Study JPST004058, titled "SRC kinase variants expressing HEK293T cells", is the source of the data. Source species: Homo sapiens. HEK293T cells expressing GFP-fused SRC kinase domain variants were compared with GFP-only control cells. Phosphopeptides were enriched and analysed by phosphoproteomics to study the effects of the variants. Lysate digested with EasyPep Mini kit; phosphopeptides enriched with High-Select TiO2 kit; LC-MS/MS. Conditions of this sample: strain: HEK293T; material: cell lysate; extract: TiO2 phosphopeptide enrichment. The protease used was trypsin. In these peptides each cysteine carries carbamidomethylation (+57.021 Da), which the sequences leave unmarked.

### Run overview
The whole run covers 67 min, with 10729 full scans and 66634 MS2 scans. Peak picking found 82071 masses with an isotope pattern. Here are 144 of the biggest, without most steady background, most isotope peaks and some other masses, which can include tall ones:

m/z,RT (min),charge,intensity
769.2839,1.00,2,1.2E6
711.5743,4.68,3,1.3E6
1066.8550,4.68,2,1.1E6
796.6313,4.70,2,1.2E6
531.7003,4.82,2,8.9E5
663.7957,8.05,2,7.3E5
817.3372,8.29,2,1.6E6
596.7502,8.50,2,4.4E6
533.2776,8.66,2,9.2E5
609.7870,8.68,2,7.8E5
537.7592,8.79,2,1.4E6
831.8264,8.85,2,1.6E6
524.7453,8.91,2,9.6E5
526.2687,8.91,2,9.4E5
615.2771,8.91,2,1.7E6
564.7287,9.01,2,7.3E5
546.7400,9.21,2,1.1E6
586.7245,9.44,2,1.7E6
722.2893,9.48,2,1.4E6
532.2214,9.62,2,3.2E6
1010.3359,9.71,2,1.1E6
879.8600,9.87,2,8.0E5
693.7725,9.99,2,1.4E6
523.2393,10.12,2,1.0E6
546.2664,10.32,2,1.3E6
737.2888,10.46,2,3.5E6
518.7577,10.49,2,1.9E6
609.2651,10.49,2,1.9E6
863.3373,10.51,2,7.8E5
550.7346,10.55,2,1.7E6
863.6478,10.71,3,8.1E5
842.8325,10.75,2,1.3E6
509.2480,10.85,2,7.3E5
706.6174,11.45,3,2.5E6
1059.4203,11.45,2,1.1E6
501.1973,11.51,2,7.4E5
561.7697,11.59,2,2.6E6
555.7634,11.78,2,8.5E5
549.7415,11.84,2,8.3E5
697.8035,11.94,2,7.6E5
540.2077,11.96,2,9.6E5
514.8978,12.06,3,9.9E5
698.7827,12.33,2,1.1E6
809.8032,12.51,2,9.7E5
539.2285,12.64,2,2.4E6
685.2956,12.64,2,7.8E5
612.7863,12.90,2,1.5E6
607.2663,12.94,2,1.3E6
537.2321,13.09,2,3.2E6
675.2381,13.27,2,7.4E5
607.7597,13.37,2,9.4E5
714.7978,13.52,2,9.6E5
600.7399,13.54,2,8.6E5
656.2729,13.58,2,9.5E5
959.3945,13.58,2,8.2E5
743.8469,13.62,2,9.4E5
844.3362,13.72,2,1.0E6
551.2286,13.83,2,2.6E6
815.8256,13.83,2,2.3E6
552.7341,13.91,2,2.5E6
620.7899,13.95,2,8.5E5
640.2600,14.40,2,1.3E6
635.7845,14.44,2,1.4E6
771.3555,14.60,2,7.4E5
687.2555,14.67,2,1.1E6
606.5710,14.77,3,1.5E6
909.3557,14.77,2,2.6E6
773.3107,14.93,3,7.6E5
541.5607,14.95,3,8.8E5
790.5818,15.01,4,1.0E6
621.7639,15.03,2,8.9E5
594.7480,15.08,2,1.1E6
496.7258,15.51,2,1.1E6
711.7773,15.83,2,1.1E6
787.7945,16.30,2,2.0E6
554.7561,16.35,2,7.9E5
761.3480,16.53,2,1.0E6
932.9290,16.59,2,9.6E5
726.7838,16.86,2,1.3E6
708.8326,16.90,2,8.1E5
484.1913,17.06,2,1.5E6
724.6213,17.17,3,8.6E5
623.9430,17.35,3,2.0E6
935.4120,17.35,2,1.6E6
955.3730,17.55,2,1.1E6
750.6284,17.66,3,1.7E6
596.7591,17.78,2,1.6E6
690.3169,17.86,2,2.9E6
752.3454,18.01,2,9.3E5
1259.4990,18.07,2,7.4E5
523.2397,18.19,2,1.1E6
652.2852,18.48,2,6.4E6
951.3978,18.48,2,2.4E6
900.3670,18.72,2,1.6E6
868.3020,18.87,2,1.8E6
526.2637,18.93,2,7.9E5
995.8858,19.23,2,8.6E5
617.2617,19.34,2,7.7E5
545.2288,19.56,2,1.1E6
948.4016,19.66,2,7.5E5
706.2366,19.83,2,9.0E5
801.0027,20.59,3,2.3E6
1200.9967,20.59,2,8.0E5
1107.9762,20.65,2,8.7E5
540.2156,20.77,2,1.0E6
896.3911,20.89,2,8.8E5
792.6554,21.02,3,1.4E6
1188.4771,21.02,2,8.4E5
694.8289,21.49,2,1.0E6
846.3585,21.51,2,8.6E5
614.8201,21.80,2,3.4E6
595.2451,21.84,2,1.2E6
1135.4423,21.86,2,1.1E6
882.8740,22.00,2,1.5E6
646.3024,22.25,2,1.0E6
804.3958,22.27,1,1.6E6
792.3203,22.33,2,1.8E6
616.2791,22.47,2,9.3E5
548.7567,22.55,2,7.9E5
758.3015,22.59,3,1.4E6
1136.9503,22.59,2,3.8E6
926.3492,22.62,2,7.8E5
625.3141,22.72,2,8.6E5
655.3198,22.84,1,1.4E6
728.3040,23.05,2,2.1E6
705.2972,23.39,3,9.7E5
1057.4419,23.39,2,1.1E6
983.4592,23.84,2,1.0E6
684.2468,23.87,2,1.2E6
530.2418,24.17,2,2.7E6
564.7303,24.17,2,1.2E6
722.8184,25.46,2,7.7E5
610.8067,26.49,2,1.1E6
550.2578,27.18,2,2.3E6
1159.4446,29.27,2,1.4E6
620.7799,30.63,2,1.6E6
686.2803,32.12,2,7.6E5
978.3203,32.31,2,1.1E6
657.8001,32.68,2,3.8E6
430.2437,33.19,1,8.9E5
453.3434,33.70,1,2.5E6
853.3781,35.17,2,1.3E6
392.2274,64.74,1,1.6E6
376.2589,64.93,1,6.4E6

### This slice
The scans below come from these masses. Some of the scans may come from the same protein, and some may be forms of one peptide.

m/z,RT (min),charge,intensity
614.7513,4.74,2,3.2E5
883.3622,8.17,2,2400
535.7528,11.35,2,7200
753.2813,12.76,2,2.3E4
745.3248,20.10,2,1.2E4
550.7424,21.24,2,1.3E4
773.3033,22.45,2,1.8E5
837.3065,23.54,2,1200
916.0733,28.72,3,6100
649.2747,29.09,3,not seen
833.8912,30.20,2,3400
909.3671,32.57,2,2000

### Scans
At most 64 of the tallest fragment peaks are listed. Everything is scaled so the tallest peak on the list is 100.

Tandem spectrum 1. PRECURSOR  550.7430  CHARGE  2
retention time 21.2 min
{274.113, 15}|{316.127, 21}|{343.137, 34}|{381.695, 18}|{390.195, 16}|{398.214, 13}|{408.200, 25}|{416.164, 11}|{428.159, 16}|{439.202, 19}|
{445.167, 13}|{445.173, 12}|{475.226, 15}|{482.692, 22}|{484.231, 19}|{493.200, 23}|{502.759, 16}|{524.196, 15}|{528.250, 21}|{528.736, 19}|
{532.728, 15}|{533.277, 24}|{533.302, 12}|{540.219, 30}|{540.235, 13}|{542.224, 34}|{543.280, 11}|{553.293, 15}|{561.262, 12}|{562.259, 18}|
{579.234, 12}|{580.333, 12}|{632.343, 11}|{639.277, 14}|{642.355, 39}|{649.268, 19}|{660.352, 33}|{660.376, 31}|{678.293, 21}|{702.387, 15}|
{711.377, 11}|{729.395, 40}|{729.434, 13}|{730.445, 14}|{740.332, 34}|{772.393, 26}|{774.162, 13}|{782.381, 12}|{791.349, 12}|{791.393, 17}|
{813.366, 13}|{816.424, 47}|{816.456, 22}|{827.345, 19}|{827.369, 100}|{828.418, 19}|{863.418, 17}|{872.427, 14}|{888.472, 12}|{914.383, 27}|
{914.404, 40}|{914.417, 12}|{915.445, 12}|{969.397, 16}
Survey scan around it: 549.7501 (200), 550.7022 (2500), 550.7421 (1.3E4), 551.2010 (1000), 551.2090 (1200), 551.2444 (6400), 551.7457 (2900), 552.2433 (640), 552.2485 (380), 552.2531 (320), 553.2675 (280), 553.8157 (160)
Ion assignments: 540.219 (y4), 639.277 (y5), 740.332 (y6), 827.369 (y7), 914.404 (y8), 561.262 (b5), 642.355 (y6-H3PO4), 729.395 (y7-H3PO4), 816.424 (y8-H3PO4), 343.137 (b3-H2O), 542.224 (parent-NH3 2+)
Rank 1: WSSTVTS(ph)PR, 85%; or WSSTVT(ph)SPR, 10%

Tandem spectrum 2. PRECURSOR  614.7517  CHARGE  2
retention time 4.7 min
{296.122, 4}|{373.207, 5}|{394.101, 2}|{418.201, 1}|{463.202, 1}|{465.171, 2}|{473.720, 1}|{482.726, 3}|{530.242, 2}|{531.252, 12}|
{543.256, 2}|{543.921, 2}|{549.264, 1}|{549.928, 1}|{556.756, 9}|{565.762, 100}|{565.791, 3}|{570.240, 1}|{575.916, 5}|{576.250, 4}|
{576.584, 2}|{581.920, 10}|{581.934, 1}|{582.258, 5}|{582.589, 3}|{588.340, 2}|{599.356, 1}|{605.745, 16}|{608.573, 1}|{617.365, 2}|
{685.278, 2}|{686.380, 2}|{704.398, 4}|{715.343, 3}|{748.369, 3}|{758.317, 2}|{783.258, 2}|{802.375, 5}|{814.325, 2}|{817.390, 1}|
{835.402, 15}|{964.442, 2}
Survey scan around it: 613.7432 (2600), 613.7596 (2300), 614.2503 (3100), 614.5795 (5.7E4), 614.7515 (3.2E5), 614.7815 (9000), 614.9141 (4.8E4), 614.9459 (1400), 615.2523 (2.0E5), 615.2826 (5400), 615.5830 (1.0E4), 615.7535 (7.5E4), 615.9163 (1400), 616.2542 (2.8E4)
Ion assignments: 373.207 (y3), 588.340 (y5), 748.369 (y6), 835.402 (y7), 418.201 (y7 2+), 964.442 (y8), 482.726 (y8 2+), 531.252 (y9 2+), 394.101 (b3), 817.390 (y7-H2O), 473.720 (y8-H2O 2+), 296.122 (b3-H3PO4), 758.317 (b7-H3PO4), 565.762 (parent-H3PO4 2+), 605.745 (parent-H2O 2+), 463.202 (internal SCSK)
Rank 1: S(ph)PESCSKPEK, 99%

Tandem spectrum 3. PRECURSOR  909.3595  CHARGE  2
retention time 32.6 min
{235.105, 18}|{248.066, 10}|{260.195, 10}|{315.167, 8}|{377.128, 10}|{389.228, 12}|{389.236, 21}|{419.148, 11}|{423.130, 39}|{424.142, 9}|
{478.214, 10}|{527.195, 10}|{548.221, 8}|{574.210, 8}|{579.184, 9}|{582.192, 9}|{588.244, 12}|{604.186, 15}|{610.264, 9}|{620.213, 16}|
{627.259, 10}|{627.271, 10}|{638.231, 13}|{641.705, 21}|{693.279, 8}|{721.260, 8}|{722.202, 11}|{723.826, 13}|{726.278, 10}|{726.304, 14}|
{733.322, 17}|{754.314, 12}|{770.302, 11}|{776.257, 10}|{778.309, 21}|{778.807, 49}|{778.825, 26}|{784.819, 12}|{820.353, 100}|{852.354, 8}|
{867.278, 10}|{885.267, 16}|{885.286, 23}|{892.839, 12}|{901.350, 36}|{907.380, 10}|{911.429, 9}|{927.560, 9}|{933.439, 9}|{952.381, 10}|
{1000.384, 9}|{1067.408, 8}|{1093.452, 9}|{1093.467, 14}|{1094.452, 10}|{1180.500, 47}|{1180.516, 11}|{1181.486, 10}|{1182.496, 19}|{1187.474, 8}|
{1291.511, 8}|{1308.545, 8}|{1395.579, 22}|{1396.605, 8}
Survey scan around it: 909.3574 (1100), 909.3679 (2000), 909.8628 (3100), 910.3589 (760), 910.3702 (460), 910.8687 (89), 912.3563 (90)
Ion assignments: 260.195 (y2), 389.236 (y3), 733.322 (y5), 820.353 (y6), 933.439 (y7), 1093.467 (y8), 1180.500 (y9), 1308.545 (y10), 1395.579 (y11), 778.309 (y12 2+), 423.130 (b3), 638.231 (b5), 885.286 (b7), 1291.511 (y10-NH3), 620.213 (b5-H2O), 867.278 (b7-H2O), 1067.408 (b9-H2O), 235.105 (a2)
Rank 1: DFCSQSCLSTY(ph)ELK, 99%

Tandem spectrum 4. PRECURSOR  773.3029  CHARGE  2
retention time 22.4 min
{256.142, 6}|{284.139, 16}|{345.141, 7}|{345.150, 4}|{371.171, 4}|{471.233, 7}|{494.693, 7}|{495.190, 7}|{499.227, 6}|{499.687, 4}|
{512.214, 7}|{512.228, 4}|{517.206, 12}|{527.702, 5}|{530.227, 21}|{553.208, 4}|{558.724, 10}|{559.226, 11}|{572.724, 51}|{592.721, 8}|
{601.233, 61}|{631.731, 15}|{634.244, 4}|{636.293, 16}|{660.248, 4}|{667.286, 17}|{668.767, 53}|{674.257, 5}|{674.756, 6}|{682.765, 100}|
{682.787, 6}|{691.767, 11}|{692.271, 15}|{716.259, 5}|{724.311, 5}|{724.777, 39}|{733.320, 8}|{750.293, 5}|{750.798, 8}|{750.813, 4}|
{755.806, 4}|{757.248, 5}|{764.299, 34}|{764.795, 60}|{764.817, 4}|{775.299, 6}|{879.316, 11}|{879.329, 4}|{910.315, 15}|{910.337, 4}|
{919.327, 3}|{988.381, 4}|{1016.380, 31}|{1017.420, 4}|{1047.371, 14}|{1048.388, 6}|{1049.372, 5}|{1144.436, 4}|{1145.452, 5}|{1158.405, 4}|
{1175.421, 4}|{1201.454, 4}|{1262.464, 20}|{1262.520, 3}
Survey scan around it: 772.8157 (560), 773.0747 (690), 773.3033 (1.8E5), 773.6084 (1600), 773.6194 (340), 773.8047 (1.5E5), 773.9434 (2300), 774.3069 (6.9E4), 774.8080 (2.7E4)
Ion assignments: 345.141 (y2), 530.227 (y4), 667.286 (y5), 910.315 (y6), 1047.371 (y7), 1175.421 (y8), 1262.464 (y9), 631.731 (y9 2+), 724.777 (y10 2+), 284.139 (b2), 371.171 (b3), 499.227 (b4), 636.293 (b5), 879.316 (b6), 1016.380 (b7), 1144.436 (b8), 572.724 (b8 2+), 1201.454 (b9), 601.233 (b9 2+), 682.765 (b10 2+), 512.214 (y4-H2O), 1158.405 (y8-NH3), 716.259 (y10-NH3 2+), 499.687 (b7-H2O 2+), 592.721 (b9-NH3 2+), 674.257 (b10-NH3 2+), 256.142 (a2), 471.233 (a4), 988.381 (a7), 724.311 (parent-H3PO4 2+), 764.299 (parent-H2O 2+), 764.795 (parent-NH3 2+), 674.756 (b10-NH3 2+ iso1)
Rank 1: PWSQHY(ph)HQGYY, 99%

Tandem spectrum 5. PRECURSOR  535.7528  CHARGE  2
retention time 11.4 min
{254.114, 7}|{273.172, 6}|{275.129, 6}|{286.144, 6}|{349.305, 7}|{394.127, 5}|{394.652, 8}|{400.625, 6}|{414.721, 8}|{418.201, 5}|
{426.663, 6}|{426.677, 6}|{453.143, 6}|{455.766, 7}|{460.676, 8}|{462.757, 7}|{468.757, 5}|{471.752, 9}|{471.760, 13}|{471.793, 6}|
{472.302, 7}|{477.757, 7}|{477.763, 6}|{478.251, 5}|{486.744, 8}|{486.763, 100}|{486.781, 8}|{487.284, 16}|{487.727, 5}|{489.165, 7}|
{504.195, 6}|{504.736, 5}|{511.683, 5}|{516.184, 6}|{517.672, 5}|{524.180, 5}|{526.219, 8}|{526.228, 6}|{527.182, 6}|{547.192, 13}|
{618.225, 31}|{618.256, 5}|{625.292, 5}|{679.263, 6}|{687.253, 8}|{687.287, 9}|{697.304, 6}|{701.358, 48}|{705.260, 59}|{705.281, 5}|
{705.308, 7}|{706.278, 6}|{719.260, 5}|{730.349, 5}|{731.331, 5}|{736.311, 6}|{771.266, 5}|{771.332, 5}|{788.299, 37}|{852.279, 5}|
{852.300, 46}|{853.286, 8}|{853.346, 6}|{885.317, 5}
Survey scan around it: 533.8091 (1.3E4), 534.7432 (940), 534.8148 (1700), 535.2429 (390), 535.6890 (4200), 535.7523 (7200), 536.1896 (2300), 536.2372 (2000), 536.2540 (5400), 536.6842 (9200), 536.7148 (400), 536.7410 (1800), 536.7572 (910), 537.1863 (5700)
Ion assignments: 701.358 (b7-H3PO4), 486.763 (parent-H3PO4 2+)
Rank 1: RSTSLSS(ph)PR, 30%; or RSTSLS(ph)SPR, 10%; or RSTS(ph)LSSPR, 5%; or RS(ph)TSLSSPR, 5%; or another sequence or form, 50%

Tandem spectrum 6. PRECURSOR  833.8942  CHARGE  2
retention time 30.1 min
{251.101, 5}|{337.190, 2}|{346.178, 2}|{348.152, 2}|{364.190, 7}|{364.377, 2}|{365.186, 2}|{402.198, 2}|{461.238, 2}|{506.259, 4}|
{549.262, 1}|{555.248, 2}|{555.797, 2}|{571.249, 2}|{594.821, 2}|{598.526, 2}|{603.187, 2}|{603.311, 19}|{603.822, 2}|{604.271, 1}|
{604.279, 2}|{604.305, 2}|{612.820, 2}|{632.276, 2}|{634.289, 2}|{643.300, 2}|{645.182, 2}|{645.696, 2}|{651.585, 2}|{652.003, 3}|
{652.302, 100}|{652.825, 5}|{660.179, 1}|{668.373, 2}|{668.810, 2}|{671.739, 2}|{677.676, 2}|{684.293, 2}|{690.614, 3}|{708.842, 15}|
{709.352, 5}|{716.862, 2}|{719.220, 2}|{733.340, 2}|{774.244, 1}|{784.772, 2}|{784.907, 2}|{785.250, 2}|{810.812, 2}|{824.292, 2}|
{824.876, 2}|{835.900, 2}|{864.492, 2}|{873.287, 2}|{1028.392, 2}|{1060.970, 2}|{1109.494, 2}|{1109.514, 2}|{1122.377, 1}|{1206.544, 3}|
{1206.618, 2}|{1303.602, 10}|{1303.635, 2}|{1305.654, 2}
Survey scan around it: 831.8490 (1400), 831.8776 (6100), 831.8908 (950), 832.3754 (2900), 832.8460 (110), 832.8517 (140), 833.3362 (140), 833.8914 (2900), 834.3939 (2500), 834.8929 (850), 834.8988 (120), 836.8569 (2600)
Ion assignments: 571.249 (y5), 1109.494 (y10), 555.248 (y10 2+), 1206.544 (y11), 1303.602 (y12), 652.302 (y12 2+), 708.842 (y13 2+), 251.101 (b2), 364.190 (b3), 461.238 (b4), 506.259 (y10-H3PO4 2+), 603.311 (y12-H3PO4 2+), 643.300 (y12-H2O 2+), 346.178 (b3-H2O), 784.907 (parent-H3PO4 2+), 824.876 (parent-H2O 2+)
Rank 1: SYLPPPEQPSS(ph)GSLK, 40%; or SYLPPPEQPSSGS(ph)LK, 40%; or SYLPPPEQPS(ph)SGSLK, 5%

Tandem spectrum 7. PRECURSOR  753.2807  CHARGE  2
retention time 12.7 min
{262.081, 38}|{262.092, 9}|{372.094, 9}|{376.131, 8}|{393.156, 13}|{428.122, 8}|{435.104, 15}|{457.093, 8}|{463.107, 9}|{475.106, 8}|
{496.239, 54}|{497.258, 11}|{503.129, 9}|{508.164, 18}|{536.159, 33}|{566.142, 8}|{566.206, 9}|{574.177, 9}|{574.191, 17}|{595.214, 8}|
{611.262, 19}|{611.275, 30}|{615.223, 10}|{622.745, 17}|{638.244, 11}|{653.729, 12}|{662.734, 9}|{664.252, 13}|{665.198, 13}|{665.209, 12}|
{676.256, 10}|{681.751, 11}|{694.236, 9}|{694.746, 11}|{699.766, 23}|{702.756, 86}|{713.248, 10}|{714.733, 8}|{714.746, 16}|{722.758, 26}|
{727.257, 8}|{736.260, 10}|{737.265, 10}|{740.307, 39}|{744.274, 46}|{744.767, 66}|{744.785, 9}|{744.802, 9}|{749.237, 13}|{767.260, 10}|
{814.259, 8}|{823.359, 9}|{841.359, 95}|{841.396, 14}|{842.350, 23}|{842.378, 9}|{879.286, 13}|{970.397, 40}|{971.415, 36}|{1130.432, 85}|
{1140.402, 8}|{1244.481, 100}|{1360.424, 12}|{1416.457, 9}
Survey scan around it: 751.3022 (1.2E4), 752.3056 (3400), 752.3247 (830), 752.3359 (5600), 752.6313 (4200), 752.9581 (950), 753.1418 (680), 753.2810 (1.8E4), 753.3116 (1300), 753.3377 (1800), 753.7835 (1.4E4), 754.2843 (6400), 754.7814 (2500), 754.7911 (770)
Ion assignments: 496.239 (y4), 611.262 (y5), 740.307 (y6), 841.359 (y7), 970.397 (y8), 1130.432 (y9), 1244.481 (y10), 622.745 (y10 2+), 702.756 (y11 2+), 262.081 (b2), 376.131 (b3), 536.159 (b4), 665.198 (b5), 823.359 (y7-H2O), 694.236 (y11-NH3 2+), 749.237 (b6-NH3), 508.164 (a4), 744.274 (parent-H2O 2+), 744.767 (parent-NH3 2+)
Rank 1: TCNCETEDYGEK, 99%

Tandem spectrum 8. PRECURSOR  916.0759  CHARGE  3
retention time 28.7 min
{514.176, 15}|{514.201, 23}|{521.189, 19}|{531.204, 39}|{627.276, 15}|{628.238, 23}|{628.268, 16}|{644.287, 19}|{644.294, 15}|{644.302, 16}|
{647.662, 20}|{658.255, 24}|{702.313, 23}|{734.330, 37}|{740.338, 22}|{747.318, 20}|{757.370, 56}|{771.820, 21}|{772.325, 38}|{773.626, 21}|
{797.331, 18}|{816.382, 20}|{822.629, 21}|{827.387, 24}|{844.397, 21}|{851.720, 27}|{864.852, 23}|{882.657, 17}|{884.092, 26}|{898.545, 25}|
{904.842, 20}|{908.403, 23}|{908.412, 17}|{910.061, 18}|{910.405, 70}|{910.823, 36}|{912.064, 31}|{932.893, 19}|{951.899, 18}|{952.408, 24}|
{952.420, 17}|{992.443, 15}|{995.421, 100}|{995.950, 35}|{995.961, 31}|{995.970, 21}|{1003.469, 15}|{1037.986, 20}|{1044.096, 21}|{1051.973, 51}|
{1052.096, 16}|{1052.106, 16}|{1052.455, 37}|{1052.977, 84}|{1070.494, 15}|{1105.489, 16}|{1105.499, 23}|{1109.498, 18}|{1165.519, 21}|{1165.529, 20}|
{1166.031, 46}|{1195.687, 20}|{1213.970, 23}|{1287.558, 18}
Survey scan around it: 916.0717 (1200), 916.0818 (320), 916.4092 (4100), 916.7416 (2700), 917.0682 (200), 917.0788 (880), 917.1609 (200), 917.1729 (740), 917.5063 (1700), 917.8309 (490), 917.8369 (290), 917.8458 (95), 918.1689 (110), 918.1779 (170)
Ion assignments: 771.820 (y14 2+), 908.403 (y17 2+), 951.899 (y18 2+), 995.421 (y19 2+), 1051.973 (y20 2+), 1165.529 (y22 2+), 531.204 (b5), 644.287 (b6), 757.370 (b7), 844.397 (b8), 1105.499 (b11), 514.176 (b5-NH3), 740.338 (b7-NH3), 827.387 (b8-NH3), 910.061 (parent-H2O 3+), 910.405 (parent-NH3 3+), 772.325 (y14 2+ iso1), 952.408 (y18 2+ iso1), 1166.031 (y22 2+ iso1)
Rank 1: ASEENLLSSSSVPSADRDSS(ph)PTTNSK, 55%; or ASEENLLSSSSVPSADRDS(ph)SPTTNSK, 15%; or ASEENLLSSSSVPS(ph)ADRDSSPTTNSK, 10%; or another sequence or form, 20%

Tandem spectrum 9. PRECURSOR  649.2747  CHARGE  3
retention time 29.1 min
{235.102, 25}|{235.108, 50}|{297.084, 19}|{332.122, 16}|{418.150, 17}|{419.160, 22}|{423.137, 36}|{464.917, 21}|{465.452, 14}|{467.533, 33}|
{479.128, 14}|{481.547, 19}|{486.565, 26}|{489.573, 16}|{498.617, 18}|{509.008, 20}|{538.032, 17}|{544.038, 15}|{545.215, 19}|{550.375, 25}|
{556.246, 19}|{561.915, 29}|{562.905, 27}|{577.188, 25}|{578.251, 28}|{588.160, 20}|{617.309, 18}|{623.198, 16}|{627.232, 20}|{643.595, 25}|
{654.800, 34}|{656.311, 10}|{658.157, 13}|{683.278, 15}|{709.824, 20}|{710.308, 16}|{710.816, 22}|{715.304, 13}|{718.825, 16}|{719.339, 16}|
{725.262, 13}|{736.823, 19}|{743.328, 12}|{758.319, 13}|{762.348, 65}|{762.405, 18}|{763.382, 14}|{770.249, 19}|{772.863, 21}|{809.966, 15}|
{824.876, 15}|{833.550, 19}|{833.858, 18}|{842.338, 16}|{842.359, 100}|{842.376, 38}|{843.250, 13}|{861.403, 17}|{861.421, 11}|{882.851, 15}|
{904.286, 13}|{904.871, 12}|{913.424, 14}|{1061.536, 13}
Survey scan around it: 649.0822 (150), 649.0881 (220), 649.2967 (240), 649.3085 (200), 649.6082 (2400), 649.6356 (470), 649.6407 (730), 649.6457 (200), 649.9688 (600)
Relative to scan 3, this peptide measures about 128.10 Da heavier. The peaks in common include scan 3's b3. Shifted by that mass, divided by the ion's charge: scan 3's y5 to 861.403 (y6 here), y7 to 1061.536 (y8 here), y12 2+ to 842.359 (y13 2+ here).
Ion assignments: 861.403 (y6), 1061.536 (y8), 654.800 (y10 2+), 718.825 (y11 2+), 762.348 (y12 2+), 842.359 (y13 2+), 561.915 (y13 3+), 423.137 (b3), 725.262 (b6), 743.328 (y5-NH3), 709.824 (y11-H2O 2+), 710.308 (y11-NH3 2+), 833.858 (y13-NH3 2+), 235.108 (a2), 643.595 (parent-NH3 3+), 710.816 (y11-NH3 2+ iso1)
Rank 1: DFCSQSCLSTY(ph)ELKK, 98%

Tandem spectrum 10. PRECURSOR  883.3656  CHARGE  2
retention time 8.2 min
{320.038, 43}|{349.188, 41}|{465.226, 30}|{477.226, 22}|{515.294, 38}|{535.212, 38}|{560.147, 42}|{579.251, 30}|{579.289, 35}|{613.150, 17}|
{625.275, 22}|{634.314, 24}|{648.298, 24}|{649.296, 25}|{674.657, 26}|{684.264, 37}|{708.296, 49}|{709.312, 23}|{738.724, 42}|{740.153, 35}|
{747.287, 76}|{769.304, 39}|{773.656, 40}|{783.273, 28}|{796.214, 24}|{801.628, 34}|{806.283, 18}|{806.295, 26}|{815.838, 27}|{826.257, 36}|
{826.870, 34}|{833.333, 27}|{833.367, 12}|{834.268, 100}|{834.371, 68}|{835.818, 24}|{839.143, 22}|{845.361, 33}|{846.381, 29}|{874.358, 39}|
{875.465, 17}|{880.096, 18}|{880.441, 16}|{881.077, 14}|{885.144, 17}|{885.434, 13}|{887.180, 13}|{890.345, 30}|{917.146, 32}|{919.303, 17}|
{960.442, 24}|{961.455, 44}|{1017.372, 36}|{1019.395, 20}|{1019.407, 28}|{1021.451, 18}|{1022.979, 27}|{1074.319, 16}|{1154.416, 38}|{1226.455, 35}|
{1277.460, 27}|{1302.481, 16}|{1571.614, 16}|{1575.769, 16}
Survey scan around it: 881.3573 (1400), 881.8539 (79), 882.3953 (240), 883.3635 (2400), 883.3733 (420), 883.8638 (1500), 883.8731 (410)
Ion assignments: 477.226 (y4), 648.298 (y6), 960.442 (y9), 1571.614 (y15), 465.226 (b5), 806.283 (b8), 1017.372 (b10), 845.361 (y8-H2O), 708.296 (b8-H3PO4), 834.371 (parent-H3PO4 2+), 874.358 (parent-H2O 2+)
Rank 1: HGGVNS(ph)SSPNTGNQDSK, 35%; or HGGVNSS(ph)SPNTGNQDSK, 30%; or HGGVNSSS(ph)PNTGNQDSK, 25%

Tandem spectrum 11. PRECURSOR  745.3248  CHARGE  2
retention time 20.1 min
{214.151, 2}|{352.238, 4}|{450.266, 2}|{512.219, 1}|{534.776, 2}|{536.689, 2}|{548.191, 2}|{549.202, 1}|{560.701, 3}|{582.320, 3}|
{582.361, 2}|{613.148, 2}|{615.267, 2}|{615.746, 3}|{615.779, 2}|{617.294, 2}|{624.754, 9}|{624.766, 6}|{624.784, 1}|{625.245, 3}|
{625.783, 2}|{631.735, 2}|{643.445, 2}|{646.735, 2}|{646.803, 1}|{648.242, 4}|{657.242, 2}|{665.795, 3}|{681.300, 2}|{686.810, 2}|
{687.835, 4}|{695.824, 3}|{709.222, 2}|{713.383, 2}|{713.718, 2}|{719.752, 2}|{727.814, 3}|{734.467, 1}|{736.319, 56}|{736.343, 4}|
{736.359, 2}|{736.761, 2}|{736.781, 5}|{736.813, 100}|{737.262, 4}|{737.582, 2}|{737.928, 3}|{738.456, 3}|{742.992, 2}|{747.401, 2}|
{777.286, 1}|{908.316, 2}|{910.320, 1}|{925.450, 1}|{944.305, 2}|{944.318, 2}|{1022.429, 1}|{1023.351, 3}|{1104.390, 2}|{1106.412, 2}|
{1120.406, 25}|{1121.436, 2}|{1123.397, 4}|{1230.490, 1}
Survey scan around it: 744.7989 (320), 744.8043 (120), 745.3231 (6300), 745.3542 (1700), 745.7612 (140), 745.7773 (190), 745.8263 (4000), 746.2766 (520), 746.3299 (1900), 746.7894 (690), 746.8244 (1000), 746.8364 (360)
Ion assignments: 648.242 (y4), 777.286 (y5), 908.316 (y6), 1023.351 (y7), 1120.406 (y8), 560.701 (y8 2+), 624.754 (y9 2+), 681.300 (y10 2+), 582.320 (b5), 1230.490 (y9-H2O), 615.746 (y9-H2O 2+), 352.238 (b3-H2O), 450.266 (b4-NH3), 925.450 (b8-H2O), 736.319 (parent-H2O 2+), 736.813 (parent-NH3 2+)
Rank 1: QIKPDMETY(ph)ER, 95%

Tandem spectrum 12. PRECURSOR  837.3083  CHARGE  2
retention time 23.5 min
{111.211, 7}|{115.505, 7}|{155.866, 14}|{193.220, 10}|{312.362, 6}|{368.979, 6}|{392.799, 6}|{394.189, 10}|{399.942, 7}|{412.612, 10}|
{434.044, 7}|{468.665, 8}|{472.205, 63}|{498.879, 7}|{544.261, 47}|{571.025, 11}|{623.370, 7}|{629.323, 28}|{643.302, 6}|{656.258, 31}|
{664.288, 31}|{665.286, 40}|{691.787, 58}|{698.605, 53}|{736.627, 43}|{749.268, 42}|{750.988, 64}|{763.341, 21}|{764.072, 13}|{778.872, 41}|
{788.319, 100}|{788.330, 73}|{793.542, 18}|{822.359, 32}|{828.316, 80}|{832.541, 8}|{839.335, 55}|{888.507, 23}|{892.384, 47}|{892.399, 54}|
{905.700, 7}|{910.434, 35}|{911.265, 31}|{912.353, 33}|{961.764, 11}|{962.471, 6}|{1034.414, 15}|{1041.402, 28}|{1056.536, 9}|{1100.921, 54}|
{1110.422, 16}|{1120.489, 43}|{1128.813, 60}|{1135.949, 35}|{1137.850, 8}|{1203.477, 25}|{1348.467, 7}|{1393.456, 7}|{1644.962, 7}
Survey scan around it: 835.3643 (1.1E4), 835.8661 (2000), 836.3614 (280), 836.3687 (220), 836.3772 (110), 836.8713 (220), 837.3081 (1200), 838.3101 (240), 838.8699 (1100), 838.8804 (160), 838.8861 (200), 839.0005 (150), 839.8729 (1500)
Ion assignments: 664.288 (y6), 763.341 (y7), 892.384 (y8), 1120.489 (y10), 911.265 (b7), 912.353 (b8-H3PO4), 1041.402 (b9-H3PO4), 788.319 (parent-H3PO4 2+), 828.316 (parent-H2O 2+)
Rank 1: (ac)-S(ph)DNDDIEVESDADK, 90%

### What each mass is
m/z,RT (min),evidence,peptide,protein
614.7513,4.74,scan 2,S(ph)PESCSKPEK,MLLT1
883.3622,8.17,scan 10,HGGVNS(ph)SSPNTGNQDSK (site uncertain),ATAT1
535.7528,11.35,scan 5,RSTSLSS(ph)PR (only a guess),"TOPORS, if the peptide is right"
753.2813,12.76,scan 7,TCNCETEDYGEK,HNRNPU
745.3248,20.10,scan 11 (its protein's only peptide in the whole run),QIKPDMETY(ph)ER,SYF2 (rests on one peptide)
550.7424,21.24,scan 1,WSSTVTS(ph)PR (site uncertain),VRK3
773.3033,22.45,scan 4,PWSQHY(ph)HQGYY,HNRNPU
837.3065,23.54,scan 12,(ac)-S(ph)DNDDIEVESDADK,MAX
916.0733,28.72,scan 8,ASEENLLSSSSVPSADRDSS(ph)PTTNSK (uncertain),"EIF4ENIF1, if the peptide is right"
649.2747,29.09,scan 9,DFCSQSCLSTY(ph)ELKK,ZMYM4
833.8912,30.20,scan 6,SYLPPPEQPSS(ph)GSLK (site uncertain),RBM26
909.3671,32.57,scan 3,DFCSQSCLSTY(ph)ELK,ZMYM4

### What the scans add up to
- Scans 3 and 9: 2 peptides of Zinc finger MYM-type protein 4 (ZMYM4, Q5VZL5). These scans cover residues 415-429 of its 1548 residues.
- Scans 4 and 7: 2 peptides of Heterogeneous nuclear ribonucleoprotein U (HNRNPU, Q00839). These scans cover residues 388-399 and 815-825 of its 825 residues.